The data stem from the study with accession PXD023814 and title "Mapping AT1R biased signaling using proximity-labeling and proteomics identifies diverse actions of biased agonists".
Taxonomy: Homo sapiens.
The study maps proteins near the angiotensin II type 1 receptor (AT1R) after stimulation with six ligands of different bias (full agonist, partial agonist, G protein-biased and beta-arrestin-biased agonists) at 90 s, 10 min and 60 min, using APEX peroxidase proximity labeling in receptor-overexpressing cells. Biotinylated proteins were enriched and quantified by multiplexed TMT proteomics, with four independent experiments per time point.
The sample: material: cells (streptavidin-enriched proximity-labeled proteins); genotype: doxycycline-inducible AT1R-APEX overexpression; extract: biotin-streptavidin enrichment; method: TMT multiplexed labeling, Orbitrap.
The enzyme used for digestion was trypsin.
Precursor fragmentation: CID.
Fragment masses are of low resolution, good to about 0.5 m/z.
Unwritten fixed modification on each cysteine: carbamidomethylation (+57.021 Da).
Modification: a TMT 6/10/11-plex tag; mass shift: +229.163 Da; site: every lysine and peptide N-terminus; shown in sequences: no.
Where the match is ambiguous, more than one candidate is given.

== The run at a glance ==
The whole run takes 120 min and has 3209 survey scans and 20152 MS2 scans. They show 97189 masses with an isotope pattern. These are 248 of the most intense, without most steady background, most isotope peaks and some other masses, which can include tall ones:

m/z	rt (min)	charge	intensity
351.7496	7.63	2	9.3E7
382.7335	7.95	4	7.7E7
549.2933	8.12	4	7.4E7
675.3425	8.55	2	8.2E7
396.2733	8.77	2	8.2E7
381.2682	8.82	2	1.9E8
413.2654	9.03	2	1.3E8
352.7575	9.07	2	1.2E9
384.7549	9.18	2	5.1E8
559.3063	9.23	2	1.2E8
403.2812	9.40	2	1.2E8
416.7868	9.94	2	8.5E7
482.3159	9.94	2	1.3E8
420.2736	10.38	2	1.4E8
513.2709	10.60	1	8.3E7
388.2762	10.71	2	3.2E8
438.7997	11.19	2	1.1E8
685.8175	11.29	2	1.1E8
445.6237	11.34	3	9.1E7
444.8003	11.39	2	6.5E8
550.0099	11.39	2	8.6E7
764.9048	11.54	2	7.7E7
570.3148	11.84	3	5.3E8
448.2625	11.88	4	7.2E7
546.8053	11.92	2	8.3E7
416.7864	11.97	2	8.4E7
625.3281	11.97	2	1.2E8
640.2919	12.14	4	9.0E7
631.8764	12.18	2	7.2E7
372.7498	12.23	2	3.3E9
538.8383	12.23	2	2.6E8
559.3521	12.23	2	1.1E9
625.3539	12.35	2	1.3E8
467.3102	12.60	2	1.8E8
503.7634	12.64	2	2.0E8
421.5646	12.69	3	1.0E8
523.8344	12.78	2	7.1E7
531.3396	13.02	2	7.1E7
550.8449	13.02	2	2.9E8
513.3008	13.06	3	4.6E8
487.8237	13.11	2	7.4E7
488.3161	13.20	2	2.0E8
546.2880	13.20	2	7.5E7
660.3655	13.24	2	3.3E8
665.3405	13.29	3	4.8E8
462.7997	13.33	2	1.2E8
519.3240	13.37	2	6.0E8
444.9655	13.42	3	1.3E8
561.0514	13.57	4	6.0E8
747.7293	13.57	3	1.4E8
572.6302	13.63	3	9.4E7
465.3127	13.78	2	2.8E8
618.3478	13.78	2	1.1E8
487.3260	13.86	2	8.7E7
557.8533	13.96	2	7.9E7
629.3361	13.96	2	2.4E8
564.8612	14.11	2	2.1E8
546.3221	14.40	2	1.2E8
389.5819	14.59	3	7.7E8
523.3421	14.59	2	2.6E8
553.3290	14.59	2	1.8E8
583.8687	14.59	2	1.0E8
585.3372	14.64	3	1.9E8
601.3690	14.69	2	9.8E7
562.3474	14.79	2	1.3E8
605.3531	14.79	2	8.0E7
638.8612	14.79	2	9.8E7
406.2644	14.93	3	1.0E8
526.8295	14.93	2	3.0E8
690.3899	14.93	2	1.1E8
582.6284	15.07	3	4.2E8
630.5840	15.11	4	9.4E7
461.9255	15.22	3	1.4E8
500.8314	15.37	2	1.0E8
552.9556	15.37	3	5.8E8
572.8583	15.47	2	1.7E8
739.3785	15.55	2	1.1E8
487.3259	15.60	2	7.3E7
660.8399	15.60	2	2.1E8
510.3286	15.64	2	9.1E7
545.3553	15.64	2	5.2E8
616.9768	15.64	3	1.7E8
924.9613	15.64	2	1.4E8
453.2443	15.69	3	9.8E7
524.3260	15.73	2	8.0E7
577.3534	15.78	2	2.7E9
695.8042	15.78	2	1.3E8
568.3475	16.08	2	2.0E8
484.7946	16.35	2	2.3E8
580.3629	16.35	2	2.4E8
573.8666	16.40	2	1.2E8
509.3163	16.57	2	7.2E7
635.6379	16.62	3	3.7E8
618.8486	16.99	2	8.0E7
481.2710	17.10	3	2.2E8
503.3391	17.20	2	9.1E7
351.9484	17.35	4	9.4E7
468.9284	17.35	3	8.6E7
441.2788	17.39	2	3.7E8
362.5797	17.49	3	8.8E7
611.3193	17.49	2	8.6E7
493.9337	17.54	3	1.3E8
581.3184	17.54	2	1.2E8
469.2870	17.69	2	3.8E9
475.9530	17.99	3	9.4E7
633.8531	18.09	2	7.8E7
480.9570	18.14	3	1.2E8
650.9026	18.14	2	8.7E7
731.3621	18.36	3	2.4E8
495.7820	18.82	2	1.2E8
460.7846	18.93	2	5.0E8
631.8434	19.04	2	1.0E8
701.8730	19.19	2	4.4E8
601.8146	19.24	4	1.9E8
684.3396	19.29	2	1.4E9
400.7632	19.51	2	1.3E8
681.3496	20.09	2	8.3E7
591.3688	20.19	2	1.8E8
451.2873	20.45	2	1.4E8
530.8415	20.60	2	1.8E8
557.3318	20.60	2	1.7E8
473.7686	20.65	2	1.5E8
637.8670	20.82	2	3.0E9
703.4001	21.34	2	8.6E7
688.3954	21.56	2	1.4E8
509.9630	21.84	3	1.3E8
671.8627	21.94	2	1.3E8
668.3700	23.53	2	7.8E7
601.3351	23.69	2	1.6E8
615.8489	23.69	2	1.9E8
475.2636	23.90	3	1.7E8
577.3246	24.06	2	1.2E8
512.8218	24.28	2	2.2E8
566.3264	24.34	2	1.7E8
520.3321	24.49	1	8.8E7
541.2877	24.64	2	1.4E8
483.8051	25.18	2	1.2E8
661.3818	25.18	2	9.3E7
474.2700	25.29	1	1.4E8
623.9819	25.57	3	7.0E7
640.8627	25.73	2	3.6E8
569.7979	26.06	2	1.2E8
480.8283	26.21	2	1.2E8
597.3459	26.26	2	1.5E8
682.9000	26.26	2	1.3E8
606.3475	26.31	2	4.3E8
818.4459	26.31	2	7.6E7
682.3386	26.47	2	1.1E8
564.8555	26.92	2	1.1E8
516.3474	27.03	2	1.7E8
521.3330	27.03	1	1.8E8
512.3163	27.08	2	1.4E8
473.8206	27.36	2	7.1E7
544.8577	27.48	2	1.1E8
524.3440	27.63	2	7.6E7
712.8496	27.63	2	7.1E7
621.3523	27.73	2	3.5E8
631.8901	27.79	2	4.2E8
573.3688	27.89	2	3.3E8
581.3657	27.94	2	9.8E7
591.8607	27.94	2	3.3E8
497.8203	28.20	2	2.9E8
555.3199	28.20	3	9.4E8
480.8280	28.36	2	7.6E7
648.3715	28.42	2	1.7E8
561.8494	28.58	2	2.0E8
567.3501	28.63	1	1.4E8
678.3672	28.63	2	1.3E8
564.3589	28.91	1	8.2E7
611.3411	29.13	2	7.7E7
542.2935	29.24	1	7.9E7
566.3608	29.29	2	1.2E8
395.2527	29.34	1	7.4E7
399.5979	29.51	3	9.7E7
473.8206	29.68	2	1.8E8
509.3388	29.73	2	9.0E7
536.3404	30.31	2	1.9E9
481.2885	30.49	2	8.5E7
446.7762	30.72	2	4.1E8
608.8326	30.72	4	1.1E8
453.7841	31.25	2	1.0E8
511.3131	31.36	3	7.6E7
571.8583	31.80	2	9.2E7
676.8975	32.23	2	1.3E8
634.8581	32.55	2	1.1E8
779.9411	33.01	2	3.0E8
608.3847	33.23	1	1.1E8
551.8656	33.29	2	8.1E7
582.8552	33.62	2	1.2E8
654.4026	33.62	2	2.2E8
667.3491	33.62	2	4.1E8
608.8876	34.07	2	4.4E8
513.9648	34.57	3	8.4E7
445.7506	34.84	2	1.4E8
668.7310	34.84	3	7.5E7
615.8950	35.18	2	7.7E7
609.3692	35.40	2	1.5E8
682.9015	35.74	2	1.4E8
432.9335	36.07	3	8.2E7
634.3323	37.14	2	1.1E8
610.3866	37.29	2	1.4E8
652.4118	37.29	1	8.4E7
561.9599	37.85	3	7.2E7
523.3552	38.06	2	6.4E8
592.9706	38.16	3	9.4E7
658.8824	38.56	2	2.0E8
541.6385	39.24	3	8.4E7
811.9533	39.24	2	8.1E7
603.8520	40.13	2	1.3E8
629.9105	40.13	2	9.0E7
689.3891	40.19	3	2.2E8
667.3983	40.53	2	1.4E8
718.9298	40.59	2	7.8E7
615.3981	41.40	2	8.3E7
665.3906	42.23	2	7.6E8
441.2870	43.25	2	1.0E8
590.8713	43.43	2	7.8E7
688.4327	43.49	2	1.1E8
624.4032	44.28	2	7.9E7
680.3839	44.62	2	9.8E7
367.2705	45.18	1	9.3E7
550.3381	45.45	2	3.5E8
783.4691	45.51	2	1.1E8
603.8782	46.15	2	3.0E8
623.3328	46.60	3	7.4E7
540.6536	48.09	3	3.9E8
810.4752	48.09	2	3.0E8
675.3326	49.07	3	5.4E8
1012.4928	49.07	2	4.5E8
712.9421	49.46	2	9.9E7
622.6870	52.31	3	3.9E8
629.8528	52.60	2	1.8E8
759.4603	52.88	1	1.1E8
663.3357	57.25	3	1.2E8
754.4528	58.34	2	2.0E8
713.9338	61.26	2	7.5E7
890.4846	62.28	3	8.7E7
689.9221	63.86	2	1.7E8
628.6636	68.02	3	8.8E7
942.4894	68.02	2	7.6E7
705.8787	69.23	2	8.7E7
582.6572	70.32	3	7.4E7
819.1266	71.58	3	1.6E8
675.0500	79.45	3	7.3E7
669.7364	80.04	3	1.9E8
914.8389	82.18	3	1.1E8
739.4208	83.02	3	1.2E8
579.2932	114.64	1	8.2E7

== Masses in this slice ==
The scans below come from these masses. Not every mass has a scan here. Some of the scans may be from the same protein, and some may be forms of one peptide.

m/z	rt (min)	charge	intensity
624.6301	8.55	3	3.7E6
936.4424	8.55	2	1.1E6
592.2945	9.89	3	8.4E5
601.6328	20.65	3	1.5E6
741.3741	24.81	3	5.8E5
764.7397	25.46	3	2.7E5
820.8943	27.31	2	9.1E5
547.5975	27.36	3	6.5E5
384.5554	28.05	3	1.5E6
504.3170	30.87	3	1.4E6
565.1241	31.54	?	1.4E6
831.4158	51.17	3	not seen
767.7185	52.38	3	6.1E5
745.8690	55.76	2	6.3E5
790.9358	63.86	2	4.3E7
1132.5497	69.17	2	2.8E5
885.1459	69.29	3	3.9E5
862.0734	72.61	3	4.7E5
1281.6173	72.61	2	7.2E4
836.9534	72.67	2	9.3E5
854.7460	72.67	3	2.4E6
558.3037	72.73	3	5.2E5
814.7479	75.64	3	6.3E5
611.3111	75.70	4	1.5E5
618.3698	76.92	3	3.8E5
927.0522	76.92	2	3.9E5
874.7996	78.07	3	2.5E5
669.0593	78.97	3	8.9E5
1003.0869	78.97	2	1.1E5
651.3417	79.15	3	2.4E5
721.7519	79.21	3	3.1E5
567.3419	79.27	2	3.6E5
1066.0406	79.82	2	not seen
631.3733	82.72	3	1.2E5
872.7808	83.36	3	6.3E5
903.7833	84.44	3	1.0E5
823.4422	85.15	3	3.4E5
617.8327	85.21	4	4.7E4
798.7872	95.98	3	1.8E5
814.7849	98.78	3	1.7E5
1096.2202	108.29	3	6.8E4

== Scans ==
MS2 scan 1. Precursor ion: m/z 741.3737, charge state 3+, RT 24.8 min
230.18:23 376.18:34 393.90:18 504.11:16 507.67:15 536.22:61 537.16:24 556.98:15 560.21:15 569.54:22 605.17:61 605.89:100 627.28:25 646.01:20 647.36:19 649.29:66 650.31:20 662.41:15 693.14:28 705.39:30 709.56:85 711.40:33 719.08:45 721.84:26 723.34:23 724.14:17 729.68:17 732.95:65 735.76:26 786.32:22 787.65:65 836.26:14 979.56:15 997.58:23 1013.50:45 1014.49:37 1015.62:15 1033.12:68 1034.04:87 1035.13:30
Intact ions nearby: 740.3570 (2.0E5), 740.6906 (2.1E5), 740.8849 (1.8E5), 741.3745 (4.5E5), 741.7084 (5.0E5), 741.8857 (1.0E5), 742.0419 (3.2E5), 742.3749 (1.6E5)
Labelled peaks:
376.18 y1
393.90 y4++
507.67 y6++
536.22 y2
537.16 y2 iso1
605.17 b7++
649.29 y3
650.31 y3 iso1
662.41 b8++
693.14 y9++
719.08 b9++
786.32 y4
787.65 b10++
1013.50 y6
1014.49 y6 iso1
ID: YCQRPCDNLHLCK (0.99)
From: Zinc finger CCCH-type antiviral protein 1 (ZC3HAV1, Q7Z2W4)

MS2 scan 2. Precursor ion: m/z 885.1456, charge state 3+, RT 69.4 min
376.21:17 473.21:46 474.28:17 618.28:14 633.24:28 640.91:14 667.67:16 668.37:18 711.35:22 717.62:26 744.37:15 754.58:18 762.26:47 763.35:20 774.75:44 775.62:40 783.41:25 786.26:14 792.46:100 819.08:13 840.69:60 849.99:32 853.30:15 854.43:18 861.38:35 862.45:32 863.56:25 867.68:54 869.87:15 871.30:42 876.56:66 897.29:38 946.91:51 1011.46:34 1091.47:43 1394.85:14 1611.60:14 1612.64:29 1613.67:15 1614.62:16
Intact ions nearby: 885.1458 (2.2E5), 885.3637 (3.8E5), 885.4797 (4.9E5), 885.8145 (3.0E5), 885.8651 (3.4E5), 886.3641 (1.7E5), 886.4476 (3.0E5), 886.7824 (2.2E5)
Labelled peaks:
376.21 y1
473.21 y2
474.28 y2 iso1
618.28 b9++
633.24 y3
667.67 b10++
717.62 b11++
744.37 y4-H2O
762.26 y4
763.35 y4 iso1
774.75 b12++
840.69 b13++
861.38 y5
897.29 b14++
946.91 b15++
1011.46 b16++
1091.47 b17++
ID: NVQALTHNQVVDMLVECPK (0.99)
From: Membrane-associated guanylate kinase, WW and PDZ domain-containing protein 1 (MAGI1, Q96QZ7)

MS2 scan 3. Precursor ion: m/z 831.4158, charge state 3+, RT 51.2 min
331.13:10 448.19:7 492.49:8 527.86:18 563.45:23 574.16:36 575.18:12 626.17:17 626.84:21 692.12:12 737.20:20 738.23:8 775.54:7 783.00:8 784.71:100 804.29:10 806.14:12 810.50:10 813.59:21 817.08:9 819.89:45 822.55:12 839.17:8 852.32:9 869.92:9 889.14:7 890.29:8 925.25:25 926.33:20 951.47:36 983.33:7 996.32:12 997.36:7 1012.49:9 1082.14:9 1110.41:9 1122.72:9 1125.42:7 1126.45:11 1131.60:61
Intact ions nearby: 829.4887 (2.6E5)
Labelled peaks:
331.13 y3 or b1
527.86 b8++
574.16 y5
575.18 y5 iso1
626.17 b11-H2O++
692.12 b12++
737.20 y6
738.23 y6 iso1
775.54 b14-H2O++
784.71 b14++
852.32 b6
925.25 y8
951.47 b17-H2O++ or b17-NH3++
983.33 b7
996.32 y9
997.36 y9 iso1
1110.41 y10
1125.42 b9
ID: TIGSTYMAASGLNASTYDQVGR (0.90)
From: Adenylate cyclase type 6 (ADCY6, O43306)

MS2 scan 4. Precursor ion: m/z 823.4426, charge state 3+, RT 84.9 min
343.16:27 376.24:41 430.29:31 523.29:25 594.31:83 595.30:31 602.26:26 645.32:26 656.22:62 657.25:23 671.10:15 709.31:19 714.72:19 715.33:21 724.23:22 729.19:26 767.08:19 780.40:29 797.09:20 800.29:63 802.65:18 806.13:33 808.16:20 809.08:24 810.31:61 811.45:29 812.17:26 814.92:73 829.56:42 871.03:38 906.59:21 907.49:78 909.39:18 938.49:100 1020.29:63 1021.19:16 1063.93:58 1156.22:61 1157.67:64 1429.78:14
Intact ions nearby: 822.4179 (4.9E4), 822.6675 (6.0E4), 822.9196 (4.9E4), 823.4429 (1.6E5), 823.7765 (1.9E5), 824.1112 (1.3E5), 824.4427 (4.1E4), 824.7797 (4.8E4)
Labelled peaks:
343.16 b1
376.24 y1
430.29 b2
523.29 y2
594.31 y3
595.30 y3 iso1
645.32 b9++
656.22 b4
657.25 b4 iso1
709.31 y4
714.72 y11++ or b11-H2O++
724.23 b11++
780.40 b12++
810.31 y5
811.45 y5 iso1
909.39 y6
1020.29 y16++
1063.93 y17++
ID: LSPEPWTPETGLVTDAFK plus a sodium ion in place of a proton (+21.982 Da), site not determined (0.90)
From: Long-chain-fatty-acid--CoA ligase 4 (ACSL4, O60488) (or a close relative)

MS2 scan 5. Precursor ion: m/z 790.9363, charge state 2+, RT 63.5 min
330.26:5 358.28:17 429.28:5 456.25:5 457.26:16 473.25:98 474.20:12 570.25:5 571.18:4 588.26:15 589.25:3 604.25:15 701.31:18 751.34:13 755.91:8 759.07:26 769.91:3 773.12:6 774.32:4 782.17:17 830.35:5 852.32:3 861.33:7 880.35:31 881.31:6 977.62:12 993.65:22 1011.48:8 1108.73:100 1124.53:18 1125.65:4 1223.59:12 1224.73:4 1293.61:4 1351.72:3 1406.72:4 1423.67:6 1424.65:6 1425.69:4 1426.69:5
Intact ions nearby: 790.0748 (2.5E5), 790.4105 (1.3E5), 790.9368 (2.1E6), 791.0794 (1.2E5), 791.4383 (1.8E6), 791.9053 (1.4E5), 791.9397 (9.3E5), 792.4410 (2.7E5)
Labelled peaks:
358.28 y1-H2O
456.25 b2-H2O
473.25 y2-H2O
570.25 b3-NH3
604.25 y3
751.34 y4
782.17 precursor-H2O++
830.35 b5
861.33 y5-H2O
977.62 b6 or y6-NH3
ID: DELDQFLDK (0.35); VQM[Oxidation]QMEGKR (0.10)
Another sequence also explains some of the peaks.
From: Ribosome biogenesis protein BOP1 (BOP1, Q14137), if the peptide is right

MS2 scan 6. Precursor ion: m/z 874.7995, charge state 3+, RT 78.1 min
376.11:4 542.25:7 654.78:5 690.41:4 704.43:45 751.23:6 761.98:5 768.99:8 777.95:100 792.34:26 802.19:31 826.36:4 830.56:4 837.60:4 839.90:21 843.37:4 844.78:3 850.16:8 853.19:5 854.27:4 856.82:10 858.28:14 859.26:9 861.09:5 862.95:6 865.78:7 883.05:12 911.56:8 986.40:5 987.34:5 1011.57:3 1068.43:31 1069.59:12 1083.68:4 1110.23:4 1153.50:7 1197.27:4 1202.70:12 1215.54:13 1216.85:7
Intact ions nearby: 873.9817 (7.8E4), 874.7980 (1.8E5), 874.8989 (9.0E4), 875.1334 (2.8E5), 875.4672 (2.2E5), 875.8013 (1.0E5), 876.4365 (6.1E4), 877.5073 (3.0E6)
Labelled peaks:
542.25 b7++
654.78 b10++
704.43 b11++ or y6
777.95 b12++
826.36 b13++
858.28 y8
859.26 y8 iso1
883.05 b14++
911.56 b15++
1068.43 y10
1069.59 y10 iso1
1083.68 b7
1202.70 b20++
1215.54 y11
ID: TLTLCHQPGAVFPLGPQEEVLS (0.90)
From: E3 ubiquitin-protein ligase TRIM65 (TRIM65, Q6PJ69)

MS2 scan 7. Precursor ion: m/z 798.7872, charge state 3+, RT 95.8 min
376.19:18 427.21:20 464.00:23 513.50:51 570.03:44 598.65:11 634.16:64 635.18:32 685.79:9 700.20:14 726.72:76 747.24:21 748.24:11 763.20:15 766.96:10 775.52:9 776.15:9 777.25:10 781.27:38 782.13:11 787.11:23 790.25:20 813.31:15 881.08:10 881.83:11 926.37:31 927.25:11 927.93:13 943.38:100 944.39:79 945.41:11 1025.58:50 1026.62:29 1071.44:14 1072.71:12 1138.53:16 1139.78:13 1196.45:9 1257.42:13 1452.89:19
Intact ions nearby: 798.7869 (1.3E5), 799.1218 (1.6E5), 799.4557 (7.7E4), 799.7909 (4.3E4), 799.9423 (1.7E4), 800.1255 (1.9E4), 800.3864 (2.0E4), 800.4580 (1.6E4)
Labelled peaks:
513.50 b7++
570.03 b8++
598.65 b9++
634.16 y5
635.18 y5 iso1
685.79 y12++
700.20 b4
726.72 b11++
747.24 y6
748.24 y6 iso1
813.31 b5
881.08 b14++
926.37 b6
927.25 b6 iso1
943.38 y8
1025.58 b7
1026.62 b7 iso1
1071.44 y9
1138.53 b8
ID: EELVLLVLGQQPVISQEDR (0.99)
From: E3 ubiquitin-protein ligase rififylin (RFFL, Q8WZ73)

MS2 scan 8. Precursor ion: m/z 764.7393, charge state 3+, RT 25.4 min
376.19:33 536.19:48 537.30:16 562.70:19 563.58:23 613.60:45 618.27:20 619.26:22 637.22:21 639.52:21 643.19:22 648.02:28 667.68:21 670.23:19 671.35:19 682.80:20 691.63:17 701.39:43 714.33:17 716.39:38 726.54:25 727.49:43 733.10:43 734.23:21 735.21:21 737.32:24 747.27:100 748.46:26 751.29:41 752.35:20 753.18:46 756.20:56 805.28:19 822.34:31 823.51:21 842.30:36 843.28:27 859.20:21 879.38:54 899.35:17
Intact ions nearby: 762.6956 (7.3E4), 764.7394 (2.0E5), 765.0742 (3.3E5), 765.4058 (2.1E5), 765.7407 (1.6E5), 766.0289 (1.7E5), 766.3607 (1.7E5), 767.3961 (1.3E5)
Labelled peaks:
376.19 y1
536.19 y2
537.30 y2 iso1
562.70 b10++
613.60 b11++
619.26 y3-H2O
637.22 y3
643.19 b4
714.33 b5
751.29 y4
752.35 y4 iso1
805.28 y5-NH3
822.34 y5
823.51 y5 iso1
842.30 b6
879.38 b17++
899.35 b7
ID: NSVLAQGPGATSSAANTCK (0.99)
From: Terminal uridylyltransferase 7 (TUT7, Q5VYS8)

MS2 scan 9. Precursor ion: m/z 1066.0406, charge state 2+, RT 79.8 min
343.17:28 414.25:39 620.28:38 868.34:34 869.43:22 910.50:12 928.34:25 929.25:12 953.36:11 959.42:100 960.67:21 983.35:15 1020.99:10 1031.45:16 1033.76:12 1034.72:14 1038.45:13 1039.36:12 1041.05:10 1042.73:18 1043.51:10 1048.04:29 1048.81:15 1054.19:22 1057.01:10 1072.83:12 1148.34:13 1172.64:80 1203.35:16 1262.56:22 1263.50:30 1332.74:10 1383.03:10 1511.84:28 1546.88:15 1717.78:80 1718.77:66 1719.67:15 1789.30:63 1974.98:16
Labelled peaks:
343.17 b1
414.25 b2
620.28 y4
910.50 b6-H2O
928.34 b6
929.25 b6 iso1
959.42 y7
1031.45 a7
1057.01 precursor-H2O++
1172.64 b8
1203.35 y9
1332.74 y10
1511.84 b11
1717.78 y13
1718.77 y13 iso1
ID: IAPQCEMIPIEWVCR (0.99)
From: Bifunctional phosphoribosylaminoimidazole carboxylase/phosphoribosylaminoimidazole succinocarboxamide synthetase (PAICS, P22234)

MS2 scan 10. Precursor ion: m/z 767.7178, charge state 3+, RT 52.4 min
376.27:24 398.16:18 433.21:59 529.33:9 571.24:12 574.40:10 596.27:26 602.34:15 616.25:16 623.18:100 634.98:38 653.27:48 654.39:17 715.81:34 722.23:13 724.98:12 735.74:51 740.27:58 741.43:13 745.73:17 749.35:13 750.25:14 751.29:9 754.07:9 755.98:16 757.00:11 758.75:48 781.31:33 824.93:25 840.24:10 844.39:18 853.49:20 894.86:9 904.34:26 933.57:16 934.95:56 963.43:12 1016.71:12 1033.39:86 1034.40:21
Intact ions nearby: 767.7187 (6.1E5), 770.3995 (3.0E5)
Labelled peaks:
376.27 y1
433.21 y2
596.27 y3
634.98 y10++
653.27 y4
654.39 y4 iso1
715.81 b10-H2O++
724.98 b10++
740.27 y5
741.43 y5 iso1
755.98 y12++
781.31 b11++
824.93 b12++
844.39 b13-H2O++
853.49 y6 or b13++
904.34 b5
934.95 b14++
963.43 b15++
1033.39 b6
1034.40 b6 iso1
ID: CLCQIEPCSAISGYGK (0.99)
From: ADP-ribosylation factor-like protein 13B (ARL13B, Q3SXY8)

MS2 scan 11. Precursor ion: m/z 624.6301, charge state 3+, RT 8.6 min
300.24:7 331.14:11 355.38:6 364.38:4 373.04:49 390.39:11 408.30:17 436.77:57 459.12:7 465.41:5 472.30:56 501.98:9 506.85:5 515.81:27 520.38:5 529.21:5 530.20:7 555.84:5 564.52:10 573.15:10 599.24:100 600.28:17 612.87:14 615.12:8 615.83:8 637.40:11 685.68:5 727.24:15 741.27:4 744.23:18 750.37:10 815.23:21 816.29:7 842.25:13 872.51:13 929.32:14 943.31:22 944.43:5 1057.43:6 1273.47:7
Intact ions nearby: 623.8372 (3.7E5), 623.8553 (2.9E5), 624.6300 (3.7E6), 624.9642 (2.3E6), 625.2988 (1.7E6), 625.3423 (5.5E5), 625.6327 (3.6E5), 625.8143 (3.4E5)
Labelled peaks:
300.24 y5++
373.04 y3
408.30 b5++
436.77 b6++
459.12 a2
465.41 y8++
472.30 b7++
506.85 b8-H2O++
515.81 b8++
529.21 y10++
555.84 y11-H2O++
564.52 y11++ or b9-H2O++
573.15 b9++
599.24 y5
600.28 y5 iso1
615.12 b3
637.40 b10++
685.68 b11++
727.24 y6
741.27 b12-H2O++
744.23 b4
750.37 b12++
815.23 b5
816.29 b5 iso1
842.25 y7
929.32 y8
943.31 b7
944.43 b7 iso1
1057.43 y10
1273.47 b10
ID: CPQEAGASDQPEPTR (0.99)
From: A-kinase anchor protein 5 (AKAP5, P24588)

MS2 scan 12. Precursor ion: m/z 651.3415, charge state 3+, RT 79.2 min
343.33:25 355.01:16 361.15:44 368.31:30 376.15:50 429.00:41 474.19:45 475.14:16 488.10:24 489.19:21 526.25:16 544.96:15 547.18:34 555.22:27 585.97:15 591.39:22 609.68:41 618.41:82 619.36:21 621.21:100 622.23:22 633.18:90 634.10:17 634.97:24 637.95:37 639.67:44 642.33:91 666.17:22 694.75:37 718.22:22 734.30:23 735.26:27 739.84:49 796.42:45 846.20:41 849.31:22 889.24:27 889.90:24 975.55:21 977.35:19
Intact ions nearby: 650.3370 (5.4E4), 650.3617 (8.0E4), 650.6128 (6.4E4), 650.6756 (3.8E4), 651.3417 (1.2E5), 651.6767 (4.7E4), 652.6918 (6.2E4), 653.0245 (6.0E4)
Labelled peaks:
361.15 y2
474.19 y3
475.14 y3 iso1
488.10 b6++
555.22 b3
609.68 b8++
621.21 y4
622.23 y4 iso1
666.17 b9++
718.22 b4
734.30 y5
739.84 b10++
796.42 b11++
849.31 y6
889.24 b12++
975.55 b6
977.35 y7
ID: LPDYQEQDIFLWR (0.50); IPDYQEQDIFLWR (0.50)
The I/L forms fit the peaks equally well.
From: Membrane-associated guanylate kinase, WW and PDZ domain-containing protein 1 (MAGI1, Q96QZ7)

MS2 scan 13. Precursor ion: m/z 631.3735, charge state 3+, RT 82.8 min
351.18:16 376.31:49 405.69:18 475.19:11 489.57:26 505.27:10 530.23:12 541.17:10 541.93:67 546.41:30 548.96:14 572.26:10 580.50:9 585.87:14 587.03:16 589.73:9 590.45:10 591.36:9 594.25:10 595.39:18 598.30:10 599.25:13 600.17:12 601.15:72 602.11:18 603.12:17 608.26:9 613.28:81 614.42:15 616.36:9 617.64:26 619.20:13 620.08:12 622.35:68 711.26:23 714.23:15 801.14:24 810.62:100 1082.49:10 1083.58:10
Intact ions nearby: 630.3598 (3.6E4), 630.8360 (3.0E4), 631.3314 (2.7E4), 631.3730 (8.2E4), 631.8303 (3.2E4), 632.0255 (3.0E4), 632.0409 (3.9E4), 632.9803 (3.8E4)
Labelled peaks:
489.57 b8++
541.93 y10++
546.41 b9++
589.73 b10++
601.15 y5
602.11 y5 iso1
622.35 b4-H2O
711.26 b5
714.23 y6
801.14 y7
1082.49 y10
ID: VPTLAVPAISLPDDVR (0.90)
From: DNA (cytosine-5)-methyltransferase 1 (DNMT1, P26358)

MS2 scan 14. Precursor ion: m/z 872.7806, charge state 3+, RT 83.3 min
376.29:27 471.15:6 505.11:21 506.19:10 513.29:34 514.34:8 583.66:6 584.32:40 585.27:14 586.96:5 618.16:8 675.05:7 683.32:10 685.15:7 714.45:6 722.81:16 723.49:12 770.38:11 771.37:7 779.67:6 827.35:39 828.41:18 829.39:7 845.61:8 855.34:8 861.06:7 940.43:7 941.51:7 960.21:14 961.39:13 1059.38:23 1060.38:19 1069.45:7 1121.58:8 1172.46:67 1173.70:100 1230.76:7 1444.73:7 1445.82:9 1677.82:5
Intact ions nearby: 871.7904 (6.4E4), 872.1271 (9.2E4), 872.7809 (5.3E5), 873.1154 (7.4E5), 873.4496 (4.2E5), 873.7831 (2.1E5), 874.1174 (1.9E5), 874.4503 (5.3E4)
Labelled peaks:
376.29 y1
513.29 y2
514.34 y2 iso1
584.32 y3
585.27 y3 iso1
683.32 y4
685.15 b3
722.81 y11++
770.38 y5
771.37 y5 iso1
779.67 y12++
827.35 y6
828.41 y6 iso1
940.43 y7
960.21 b5
1059.38 b6
1060.38 b6 iso1
1069.45 y8
1172.46 b7
1444.73 y11
ID: YYECDVLPFMEIGSVAHK (0.99)
From: Protein wntless homolog (WLS, Q5T9L3)

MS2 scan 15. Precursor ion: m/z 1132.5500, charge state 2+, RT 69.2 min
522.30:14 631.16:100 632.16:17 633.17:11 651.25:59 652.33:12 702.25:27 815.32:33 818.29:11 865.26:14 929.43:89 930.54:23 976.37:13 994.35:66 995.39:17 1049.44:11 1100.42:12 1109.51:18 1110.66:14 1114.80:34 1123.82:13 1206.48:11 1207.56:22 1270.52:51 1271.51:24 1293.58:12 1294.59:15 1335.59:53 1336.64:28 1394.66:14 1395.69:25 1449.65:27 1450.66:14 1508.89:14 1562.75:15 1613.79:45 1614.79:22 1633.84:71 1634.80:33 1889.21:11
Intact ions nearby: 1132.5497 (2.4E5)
Labelled peaks:
522.30 y4
631.16 b4
632.16 b4 iso1
651.25 y5
652.33 y5 iso1
702.25 b5
815.32 b6
865.26 y7
929.43 b7
930.54 b7 iso1
976.37 y8-H2O
994.35 y8
995.39 y8 iso1
1109.51 y9
1110.66 y9 iso1
1123.82 precursor-H2O++
1270.52 b10
1271.51 b10 iso1
1335.59 y11
1336.64 y11 iso1
1449.65 y12
1450.66 y12 iso1
1562.75 y13
1613.79 b13
1614.79 b13 iso1
1633.84 y14
1634.80 y14 iso1
ID: GTQDALNPEDEVDEFLSR (0.99)
From: Adenylate cyclase type 6 (ADCY6, O43306)

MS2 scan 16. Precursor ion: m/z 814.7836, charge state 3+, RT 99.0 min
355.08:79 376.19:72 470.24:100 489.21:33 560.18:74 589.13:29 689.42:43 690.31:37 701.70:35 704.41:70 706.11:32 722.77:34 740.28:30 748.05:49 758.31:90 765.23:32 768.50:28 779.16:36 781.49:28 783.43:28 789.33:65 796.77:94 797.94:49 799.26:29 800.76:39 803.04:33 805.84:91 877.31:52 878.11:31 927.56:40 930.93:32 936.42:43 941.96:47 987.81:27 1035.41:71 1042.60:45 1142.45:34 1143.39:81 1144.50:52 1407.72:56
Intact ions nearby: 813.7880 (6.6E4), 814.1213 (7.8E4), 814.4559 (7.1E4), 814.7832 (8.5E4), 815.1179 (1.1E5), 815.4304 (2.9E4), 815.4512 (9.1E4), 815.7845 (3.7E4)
Labelled peaks:
376.19 y1
489.21 y2
560.18 y3
589.13 b3
704.41 y11++
789.33 b5
800.76 b13++
877.31 y14++
927.56 y15++
936.42 b6
941.96 b15++
1035.41 b7
1042.60 y17++
1407.72 y11
ID: ETETVFVPVIQAGMEALK with a sodium ion in place of a proton (+21.982 Da) (unlocalised) (0.90)
From: Protein transport protein Sec24C (SEC24C, P53992)

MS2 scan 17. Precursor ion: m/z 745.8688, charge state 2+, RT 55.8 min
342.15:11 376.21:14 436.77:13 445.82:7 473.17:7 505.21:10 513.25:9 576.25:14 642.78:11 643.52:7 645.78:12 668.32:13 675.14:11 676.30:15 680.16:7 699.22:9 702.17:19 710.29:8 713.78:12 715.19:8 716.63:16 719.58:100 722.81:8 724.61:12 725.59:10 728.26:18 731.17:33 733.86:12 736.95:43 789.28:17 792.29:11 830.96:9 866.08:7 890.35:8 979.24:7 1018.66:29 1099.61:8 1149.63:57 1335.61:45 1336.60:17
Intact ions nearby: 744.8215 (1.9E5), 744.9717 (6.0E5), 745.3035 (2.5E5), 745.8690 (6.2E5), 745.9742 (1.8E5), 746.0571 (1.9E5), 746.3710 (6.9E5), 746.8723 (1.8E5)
Labelled peaks:
342.15 y2
473.17 y3
513.25 b3
676.30 b4
702.17 y5
736.95 precursor-H2O++
789.28 b5
890.35 b6
1018.66 b7
1149.63 b8
1335.61 b9
1336.60 b9 iso1
ID: GPEYLTQMWH (0.99)
From: Importin-5 (IPO5, O00410)

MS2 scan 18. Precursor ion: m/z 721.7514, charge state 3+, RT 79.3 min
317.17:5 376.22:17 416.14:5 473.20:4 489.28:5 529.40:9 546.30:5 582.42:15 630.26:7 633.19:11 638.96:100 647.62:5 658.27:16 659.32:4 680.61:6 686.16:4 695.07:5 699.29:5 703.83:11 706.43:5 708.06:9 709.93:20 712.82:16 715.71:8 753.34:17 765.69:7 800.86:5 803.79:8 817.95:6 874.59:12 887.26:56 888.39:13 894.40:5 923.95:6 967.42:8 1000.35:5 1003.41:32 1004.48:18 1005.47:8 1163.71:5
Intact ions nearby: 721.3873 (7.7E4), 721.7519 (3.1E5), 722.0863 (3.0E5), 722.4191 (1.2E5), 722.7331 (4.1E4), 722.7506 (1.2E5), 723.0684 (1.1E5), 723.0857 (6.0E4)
Labelled peaks: no assignments
ID: not identified

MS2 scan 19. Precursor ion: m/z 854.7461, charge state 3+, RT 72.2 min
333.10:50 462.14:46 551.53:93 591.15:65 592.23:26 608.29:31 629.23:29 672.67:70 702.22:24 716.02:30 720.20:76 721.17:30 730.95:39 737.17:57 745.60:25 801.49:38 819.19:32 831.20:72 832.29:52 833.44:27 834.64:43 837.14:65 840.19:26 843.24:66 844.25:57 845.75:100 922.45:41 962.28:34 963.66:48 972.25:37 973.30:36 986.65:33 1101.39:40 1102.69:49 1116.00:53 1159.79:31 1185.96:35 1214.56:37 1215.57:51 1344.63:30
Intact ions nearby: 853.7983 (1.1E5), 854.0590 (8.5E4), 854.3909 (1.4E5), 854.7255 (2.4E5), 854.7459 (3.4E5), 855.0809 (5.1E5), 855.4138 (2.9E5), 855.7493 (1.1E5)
Labelled peaks:
333.10 y3
462.14 y4
591.15 y5
592.23 y5 iso1
672.67 b9++
702.22 y6-H2O
720.20 y6
721.17 y6 iso1
737.17 b10++
922.45 b13++
962.28 y8
986.65 b14++
1101.39 y18++ or b7
1116.00 b16++
1214.56 b8
ID: MQQNIQELEEQLEEEESAR (0.99)
From: Myosin-9 (MYH9, P35579)

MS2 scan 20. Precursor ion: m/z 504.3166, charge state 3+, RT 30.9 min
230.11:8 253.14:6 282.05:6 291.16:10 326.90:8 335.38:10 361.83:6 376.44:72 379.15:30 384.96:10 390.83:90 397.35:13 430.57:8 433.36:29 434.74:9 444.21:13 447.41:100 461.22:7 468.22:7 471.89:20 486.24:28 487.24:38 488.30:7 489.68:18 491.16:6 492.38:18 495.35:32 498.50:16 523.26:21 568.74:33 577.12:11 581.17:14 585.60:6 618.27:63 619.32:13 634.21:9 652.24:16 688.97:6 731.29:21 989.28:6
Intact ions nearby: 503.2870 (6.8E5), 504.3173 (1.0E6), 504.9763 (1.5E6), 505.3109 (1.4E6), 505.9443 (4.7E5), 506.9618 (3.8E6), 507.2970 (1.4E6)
Labelled peaks:
253.14 y2++
291.16 b3++
326.90 b4++
376.44 y1
390.83 b5++
430.57 y5++
444.21 b2
447.41 b6++
498.50 precursor-H2O+++
568.74 b8++
581.17 b3
618.27 y3
619.32 y3 iso1
634.21 b4-H2O
652.24 b4
731.29 y4
ID: TLHAQIIEK (0.99)
From: Angiomotin (AMOT, Q4VCS5)

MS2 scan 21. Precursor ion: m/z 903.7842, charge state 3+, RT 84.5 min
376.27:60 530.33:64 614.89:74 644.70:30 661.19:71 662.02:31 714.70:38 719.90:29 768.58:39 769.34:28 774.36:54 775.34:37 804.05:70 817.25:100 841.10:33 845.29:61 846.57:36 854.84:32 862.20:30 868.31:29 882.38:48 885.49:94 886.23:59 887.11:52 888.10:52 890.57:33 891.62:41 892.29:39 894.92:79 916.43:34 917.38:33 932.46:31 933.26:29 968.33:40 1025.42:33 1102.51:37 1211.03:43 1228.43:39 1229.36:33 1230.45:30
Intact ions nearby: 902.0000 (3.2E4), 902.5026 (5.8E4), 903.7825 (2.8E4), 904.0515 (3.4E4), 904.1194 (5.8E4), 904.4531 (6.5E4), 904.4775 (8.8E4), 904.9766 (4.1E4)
Labelled peaks:
530.33 y4
661.19 y5
662.02 y5 iso1
774.36 y6
817.25 b5
845.29 y7
916.43 y8
932.46 b15++
968.33 b16++
1211.03 b20++
1228.43 b9
1229.36 b9 iso1
ID: QGNCQPTNVSEYNAAALMELLR with an M+1 precursor (0.90)
From: Angiomotin (AMOT, Q4VCS5)

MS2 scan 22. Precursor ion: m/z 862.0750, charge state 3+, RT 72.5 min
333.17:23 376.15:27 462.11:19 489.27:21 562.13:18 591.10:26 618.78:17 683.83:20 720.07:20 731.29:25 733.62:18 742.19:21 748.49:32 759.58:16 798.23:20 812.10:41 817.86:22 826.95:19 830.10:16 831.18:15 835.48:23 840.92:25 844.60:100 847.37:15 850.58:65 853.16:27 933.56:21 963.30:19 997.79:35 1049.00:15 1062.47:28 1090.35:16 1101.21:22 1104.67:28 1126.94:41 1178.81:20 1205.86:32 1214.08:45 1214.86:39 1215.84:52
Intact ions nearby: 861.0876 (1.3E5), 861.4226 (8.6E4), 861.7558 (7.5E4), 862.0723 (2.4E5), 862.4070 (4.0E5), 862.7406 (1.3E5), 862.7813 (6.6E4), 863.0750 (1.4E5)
Labelled peaks: no assignments
ID: unidentified

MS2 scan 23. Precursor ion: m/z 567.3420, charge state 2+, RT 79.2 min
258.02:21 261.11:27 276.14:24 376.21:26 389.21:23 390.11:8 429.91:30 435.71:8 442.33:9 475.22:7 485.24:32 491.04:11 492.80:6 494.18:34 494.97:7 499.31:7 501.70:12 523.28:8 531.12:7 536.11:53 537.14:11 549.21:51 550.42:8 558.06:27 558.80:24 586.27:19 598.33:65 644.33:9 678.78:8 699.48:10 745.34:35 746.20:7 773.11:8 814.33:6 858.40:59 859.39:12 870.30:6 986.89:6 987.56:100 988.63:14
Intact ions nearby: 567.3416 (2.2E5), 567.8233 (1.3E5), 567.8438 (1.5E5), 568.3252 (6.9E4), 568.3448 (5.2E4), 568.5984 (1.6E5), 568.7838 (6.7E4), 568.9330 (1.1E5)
Labelled peaks:
258.02 y2-H2O
276.14 y2
389.21 y3
390.11 y3 iso1
499.31 b3
536.11 y4
537.14 y4 iso1
558.06 precursor-H2O++
598.33 b4
745.34 b5
746.20 b5 iso1
858.40 b6
859.39 b6 iso1
987.56 b7
988.63 b7 iso1
ID: GVLVFLEQ (0.99)
From: Serine--tRNA ligase, cytoplasmic (SARS1, P49591)

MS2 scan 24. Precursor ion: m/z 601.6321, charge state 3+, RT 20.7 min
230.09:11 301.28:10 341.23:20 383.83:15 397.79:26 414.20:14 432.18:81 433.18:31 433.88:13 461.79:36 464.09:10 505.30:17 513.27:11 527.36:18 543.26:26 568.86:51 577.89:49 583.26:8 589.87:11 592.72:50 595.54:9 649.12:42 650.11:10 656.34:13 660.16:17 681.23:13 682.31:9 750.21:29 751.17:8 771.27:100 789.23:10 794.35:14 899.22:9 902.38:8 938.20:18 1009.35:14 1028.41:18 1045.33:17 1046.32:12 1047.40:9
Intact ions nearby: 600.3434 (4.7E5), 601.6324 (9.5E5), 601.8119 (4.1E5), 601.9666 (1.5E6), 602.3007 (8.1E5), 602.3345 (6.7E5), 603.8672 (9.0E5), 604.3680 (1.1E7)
Labelled peaks:
341.23 b4++
397.79 b5++
432.18 y7-H2O++
461.79 b7++
464.09 y3
505.30 y9++
527.36 b8++
568.86 b9-H2O++
577.89 b9++
595.54 precursor-H2O+++
649.12 y5
650.11 y5 iso1
681.23 b4
750.21 y6
751.17 y6 iso1
794.35 b5
938.20 y8
1009.35 y9
ID: HSNLIAGMTGQCER (0.99)
From: Long-chain-fatty-acid--CoA ligase 4 (ACSL4, O60488)

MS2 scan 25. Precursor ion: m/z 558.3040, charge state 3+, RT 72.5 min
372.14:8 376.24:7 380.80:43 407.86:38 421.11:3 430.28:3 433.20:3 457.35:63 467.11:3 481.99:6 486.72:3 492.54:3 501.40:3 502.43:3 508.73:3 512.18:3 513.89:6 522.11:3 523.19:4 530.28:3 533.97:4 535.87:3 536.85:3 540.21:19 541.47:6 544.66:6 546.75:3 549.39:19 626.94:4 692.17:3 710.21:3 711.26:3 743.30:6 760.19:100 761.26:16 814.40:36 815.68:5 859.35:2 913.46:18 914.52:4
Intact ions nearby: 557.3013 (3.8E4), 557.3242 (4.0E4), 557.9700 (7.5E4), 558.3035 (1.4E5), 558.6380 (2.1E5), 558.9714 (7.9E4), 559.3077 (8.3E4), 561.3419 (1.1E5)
Labelled peaks:
380.80 y6++
407.86 b6++
421.11 y3
430.28 y7++
457.35 b7++
501.40 y9++
743.30 b5
760.19 y6
761.26 y6 iso1
814.40 b6
859.35 y7
913.46 b7
914.52 b7 iso1
ID: PTLMAAVPEIMDR (0.99)
From: Long-chain-fatty-acid--CoA ligase 4 (ACSL4, O60488) (or a close relative)

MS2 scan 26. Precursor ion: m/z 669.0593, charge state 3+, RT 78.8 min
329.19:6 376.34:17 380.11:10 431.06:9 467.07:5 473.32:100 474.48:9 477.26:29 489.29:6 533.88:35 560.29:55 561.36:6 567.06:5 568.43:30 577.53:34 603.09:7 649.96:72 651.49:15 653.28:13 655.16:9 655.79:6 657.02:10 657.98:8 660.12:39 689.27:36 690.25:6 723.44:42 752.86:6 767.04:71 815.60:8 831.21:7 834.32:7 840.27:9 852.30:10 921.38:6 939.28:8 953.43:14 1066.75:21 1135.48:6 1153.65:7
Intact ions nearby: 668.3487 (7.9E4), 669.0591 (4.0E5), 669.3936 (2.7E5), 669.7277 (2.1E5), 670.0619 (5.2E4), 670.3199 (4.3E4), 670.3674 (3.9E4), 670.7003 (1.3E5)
Labelled peaks:
329.19 b1
376.34 y1
473.32 y2
474.48 y2 iso1
477.26 b7++
533.88 b8++
560.29 y3
561.36 y3 iso1
568.43 b9-H2O++
577.53 b9++
649.96 b10-H2O++
689.27 y4
690.25 y4 iso1
723.44 b11++
767.04 b12++
815.60 b13++
834.32 y5-H2O
840.27 b6
852.30 y5
921.38 y6-H2O
939.28 y6
953.43 b7
1066.75 b8
1135.48 b9-H2O
1153.65 b9
ID: VPVSDLLLSYESPK (0.99)
From: Tubulin-specific chaperone E (TBCE, Q15813)

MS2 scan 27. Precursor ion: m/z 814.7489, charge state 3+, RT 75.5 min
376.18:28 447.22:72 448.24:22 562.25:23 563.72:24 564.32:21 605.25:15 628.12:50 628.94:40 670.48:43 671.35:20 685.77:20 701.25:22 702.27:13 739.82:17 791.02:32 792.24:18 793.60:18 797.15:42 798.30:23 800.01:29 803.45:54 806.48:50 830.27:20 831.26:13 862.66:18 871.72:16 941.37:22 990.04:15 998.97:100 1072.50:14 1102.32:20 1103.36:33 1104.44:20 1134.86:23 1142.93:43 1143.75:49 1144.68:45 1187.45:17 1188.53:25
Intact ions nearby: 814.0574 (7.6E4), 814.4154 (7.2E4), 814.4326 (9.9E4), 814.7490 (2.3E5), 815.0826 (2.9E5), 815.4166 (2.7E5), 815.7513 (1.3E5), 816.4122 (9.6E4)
Labelled peaks:
376.18 y1
447.22 y2
448.24 y2 iso1
562.25 y3
628.12 y9++
685.77 y10++
701.25 b4
830.27 b5
831.26 b5 iso1
871.72 y13++
941.37 b14++
1072.50 b7
1187.45 b8
ID: TQLEELEDELQATEDAK plus a sodium ion in place of a proton (+21.982 Da), site not determined (0.90)
From: Myosin-9 (MYH9, P35579) (or a close relative)

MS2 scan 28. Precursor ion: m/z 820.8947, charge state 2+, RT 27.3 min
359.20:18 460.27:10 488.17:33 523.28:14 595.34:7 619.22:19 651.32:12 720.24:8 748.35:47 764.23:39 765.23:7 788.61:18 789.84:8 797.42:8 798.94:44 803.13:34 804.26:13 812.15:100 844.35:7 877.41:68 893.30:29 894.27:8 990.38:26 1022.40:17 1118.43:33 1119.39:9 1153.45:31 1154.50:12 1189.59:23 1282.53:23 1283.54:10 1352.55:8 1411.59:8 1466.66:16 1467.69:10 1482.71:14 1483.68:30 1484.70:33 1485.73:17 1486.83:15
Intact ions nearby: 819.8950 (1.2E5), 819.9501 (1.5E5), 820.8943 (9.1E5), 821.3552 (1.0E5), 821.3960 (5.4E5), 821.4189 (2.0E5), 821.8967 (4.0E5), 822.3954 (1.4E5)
Labelled peaks:
359.20 b1
460.27 a2
488.17 b2
523.28 y4
619.22 b3
651.32 y5
720.24 a4
748.35 b4
764.23 y6
765.23 y6 iso1
812.15 precursor-H2O++
877.41 b5
893.30 y7
894.27 y7 iso1
990.38 b6
1022.40 y8
1118.43 b7
1119.39 b7 iso1
1153.45 y9
1154.50 y9 iso1
1189.59 b8
1282.53 y10
1283.54 y10 iso1
1352.55 b9
1466.66 b10
1467.69 b10 iso1
ID: EEMEELQAYNR (0.99)
From: Adenylate cyclase type 6 (ADCY6, O43306) (or a close relative)

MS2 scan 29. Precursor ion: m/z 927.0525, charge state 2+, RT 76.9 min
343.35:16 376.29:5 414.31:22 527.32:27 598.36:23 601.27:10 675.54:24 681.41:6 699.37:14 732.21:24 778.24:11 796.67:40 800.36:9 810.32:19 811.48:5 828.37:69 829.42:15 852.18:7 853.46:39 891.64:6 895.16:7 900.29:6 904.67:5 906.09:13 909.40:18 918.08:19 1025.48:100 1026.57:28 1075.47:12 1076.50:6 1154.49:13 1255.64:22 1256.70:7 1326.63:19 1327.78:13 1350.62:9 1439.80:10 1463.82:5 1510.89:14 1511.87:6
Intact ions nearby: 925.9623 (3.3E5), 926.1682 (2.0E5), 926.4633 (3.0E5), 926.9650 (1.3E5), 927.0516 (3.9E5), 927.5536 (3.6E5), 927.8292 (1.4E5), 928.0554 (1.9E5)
Labelled peaks:
343.35 b1
414.31 b2
527.32 b3
598.36 b4
601.27 y5
681.41 b5-H2O
699.37 b5
800.36 a6
810.32 b6-H2O
811.48 b6-H2O iso1
828.37 b6
829.42 b6 iso1
918.08 precursor-H2O++
1025.48 y9
1026.57 y9 iso1
1154.49 y10
1255.64 y11
1256.70 y11 iso1
1326.63 y12
1327.78 y12 iso1
1439.80 y13
1510.89 y14
1511.87 y14 iso1
ID: LALATEPPTESLLLR (0.99)
From: Plasma membrane calcium-transporting ATPase 1 (ATP2B1, P20020) (or a close relative)

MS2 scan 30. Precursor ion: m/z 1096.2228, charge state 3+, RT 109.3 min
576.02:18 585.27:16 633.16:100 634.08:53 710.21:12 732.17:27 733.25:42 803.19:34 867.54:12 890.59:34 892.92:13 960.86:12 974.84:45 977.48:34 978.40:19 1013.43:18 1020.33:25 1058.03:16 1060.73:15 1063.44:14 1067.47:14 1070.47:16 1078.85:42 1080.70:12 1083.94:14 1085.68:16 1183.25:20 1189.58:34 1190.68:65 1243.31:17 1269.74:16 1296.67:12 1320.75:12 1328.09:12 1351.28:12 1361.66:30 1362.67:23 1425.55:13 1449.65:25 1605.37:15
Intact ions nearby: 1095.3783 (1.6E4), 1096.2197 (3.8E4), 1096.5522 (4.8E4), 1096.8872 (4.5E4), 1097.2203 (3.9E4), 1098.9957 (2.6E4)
Labelled peaks: no assignments
ID: no reliable match

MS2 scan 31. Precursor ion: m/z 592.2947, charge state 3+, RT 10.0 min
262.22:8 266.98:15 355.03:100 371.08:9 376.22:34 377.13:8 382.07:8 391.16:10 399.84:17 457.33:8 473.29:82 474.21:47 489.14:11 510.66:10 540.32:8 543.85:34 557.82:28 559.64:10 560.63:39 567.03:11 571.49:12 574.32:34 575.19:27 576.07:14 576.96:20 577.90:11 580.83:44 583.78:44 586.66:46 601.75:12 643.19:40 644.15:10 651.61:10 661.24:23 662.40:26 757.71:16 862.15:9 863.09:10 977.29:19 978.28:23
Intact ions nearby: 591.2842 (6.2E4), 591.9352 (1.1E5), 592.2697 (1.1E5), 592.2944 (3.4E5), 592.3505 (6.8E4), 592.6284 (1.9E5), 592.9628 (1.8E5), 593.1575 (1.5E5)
Labelled peaks:
266.98 y5+++
376.22 y1
377.13 y1 iso1
399.84 y5++
457.33 y6++
473.29 y2
489.14 b6++
557.82 b7++
574.32 y3
601.75 b8++
651.61 b9++
661.24 y4
977.29 b6
ID: EEMNEDHSTPK (0.99)
From: Serine/threonine-protein kinase TAO3 (TAOK3, Q9H2K8)

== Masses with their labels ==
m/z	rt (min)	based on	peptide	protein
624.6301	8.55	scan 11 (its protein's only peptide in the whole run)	CPQEAGASDQPEPTR	AKAP5 (rests on one peptide)
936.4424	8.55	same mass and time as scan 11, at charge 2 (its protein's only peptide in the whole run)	CPQEAGASDQPEPTR	AKAP5 (rests on one peptide)
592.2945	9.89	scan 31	EEMNEDHSTPK	TAOK3
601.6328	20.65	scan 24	HSNLIAGMTGQCER	ACSL4
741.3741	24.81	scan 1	YCQRPCDNLHLCK	ZC3HAV1
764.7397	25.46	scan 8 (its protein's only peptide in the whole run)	NSVLAQGPGATSSAANTCK	TUT7 (rests on one peptide)
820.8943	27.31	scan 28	EEMEELQAYNR	ADCY6 (or a close relative)
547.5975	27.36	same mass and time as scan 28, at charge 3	EEMEELQAYNR	ADCY6 (or a close relative)
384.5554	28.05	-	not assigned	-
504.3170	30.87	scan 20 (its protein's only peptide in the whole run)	TLHAQIIEK	AMOT (rests on one peptide)
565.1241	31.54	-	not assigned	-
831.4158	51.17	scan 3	TIGSTYMAASGLNASTYDQVGR	ADCY6
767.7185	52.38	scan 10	CLCQIEPCSAISGYGK	ARL13B
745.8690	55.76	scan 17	GPEYLTQMWH	IPO5
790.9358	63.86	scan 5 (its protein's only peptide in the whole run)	DELDQFLDK (only a guess)	BOP1, if the peptide is right (rests on one peptide)
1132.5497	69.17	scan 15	GTQDALNPEDEVDEFLSR	ADCY6
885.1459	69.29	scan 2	NVQALTHNQVVDMLVECPK	MAGI1
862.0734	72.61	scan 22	not assigned	-
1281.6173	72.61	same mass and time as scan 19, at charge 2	MQQNIQELEEQLEEEESAR	MYH9
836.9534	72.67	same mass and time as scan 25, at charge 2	PTLMAAVPEIMDR	ACSL4 (or a close relative)
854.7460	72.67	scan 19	MQQNIQELEEQLEEEESAR	MYH9
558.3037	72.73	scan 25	PTLMAAVPEIMDR	ACSL4 (or a close relative)
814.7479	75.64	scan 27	TQLEELEDELQATEDAK with a sodium ion in place of a proton (+21.982 Da); the site is not settled	MYH9 (or a close relative)
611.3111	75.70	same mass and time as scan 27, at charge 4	TQLEELEDELQATEDAK, carrying a sodium ion in place of a proton (+21.982 Da) at an undetermined site	MYH9 (or a close relative)
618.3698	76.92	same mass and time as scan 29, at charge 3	LALATEPPTESLLLR	ATP2B1 (or a close relative)
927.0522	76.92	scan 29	LALATEPPTESLLLR	ATP2B1 (or a close relative)
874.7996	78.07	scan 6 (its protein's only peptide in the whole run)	TLTLCHQPGAVFPLGPQEEVLS	TRIM65 (rests on one peptide)
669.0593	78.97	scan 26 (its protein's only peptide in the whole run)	VPVSDLLLSYESPK	TBCE (rests on one peptide)
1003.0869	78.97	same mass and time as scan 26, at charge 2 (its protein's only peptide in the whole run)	VPVSDLLLSYESPK	TBCE (rests on one peptide)
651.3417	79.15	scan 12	LPDYQEQDIFLWR (I or L uncertain)	MAGI1
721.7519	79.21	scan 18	not assigned	-
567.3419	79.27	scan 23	GVLVFLEQ	SARS1
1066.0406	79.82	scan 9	IAPQCEMIPIEWVCR	PAICS
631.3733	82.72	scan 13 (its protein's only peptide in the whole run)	VPTLAVPAISLPDDVR	DNMT1 (rests on one peptide)
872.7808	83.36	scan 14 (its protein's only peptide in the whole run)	YYECDVLPFMEIGSVAHK	WLS (rests on one peptide)
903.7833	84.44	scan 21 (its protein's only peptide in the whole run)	QGNCQPTNVSEYNAAALMELLR with an M+1 precursor	AMOT (rests on one peptide)
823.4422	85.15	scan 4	LSPEPWTPETGLVTDAFK + a sodium ion in place of a proton (+21.982 Da) (site open)	ACSL4 (or a close relative)
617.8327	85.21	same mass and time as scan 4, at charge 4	LSPEPWTPETGLVTDAFK, carrying a sodium ion in place of a proton (+21.982 Da) at an undetermined site	ACSL4 (or a close relative)
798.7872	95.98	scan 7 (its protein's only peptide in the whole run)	EELVLLVLGQQPVISQEDR	RFFL (rests on one peptide)
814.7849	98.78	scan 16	ETETVFVPVIQAGMEALK plus a sodium ion in place of a proton (+21.982 Da), site not determined	SEC24C
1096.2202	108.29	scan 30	not assigned	-

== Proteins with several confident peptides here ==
- Scans 2 and 12: 2 peptides of Membrane-associated guanylate kinase, WW and PDZ domain-containing protein 1 (MAGI1, Q96QZ7). These scans cover residues 693-711 and 834-846 of its 1491 residues.
- Scans 3, 15 and 28: 3 peptides of Adenylate cyclase type 6 (ADCY6, O43306). These scans cover residues 613-630, 935-945 and 1032-1053 of its 1168 residues. 1 of the peptides could also come from a close relative.
- Scans 4, 24 and 25: 3 peptides of Long-chain-fatty-acid--CoA ligase 4 (ACSL4, O60488). These scans cover residues 292-305, 368-380 and 673-690 of its 711 residues. 2 of the peptides could also come from a close relative.
- Scans 19 and 27: 2 peptides of Myosin-9 (MYH9, P35579). These scans cover residues 941-959 and 1539-1555 of its 1960 residues. 1 of the peptides could also come from a close relative.
- Scans 20 and 21: 2 peptides of Angiomotin (AMOT, Q4VCS5). These scans cover residues 644-665 and 750-758 of its 1084 residues.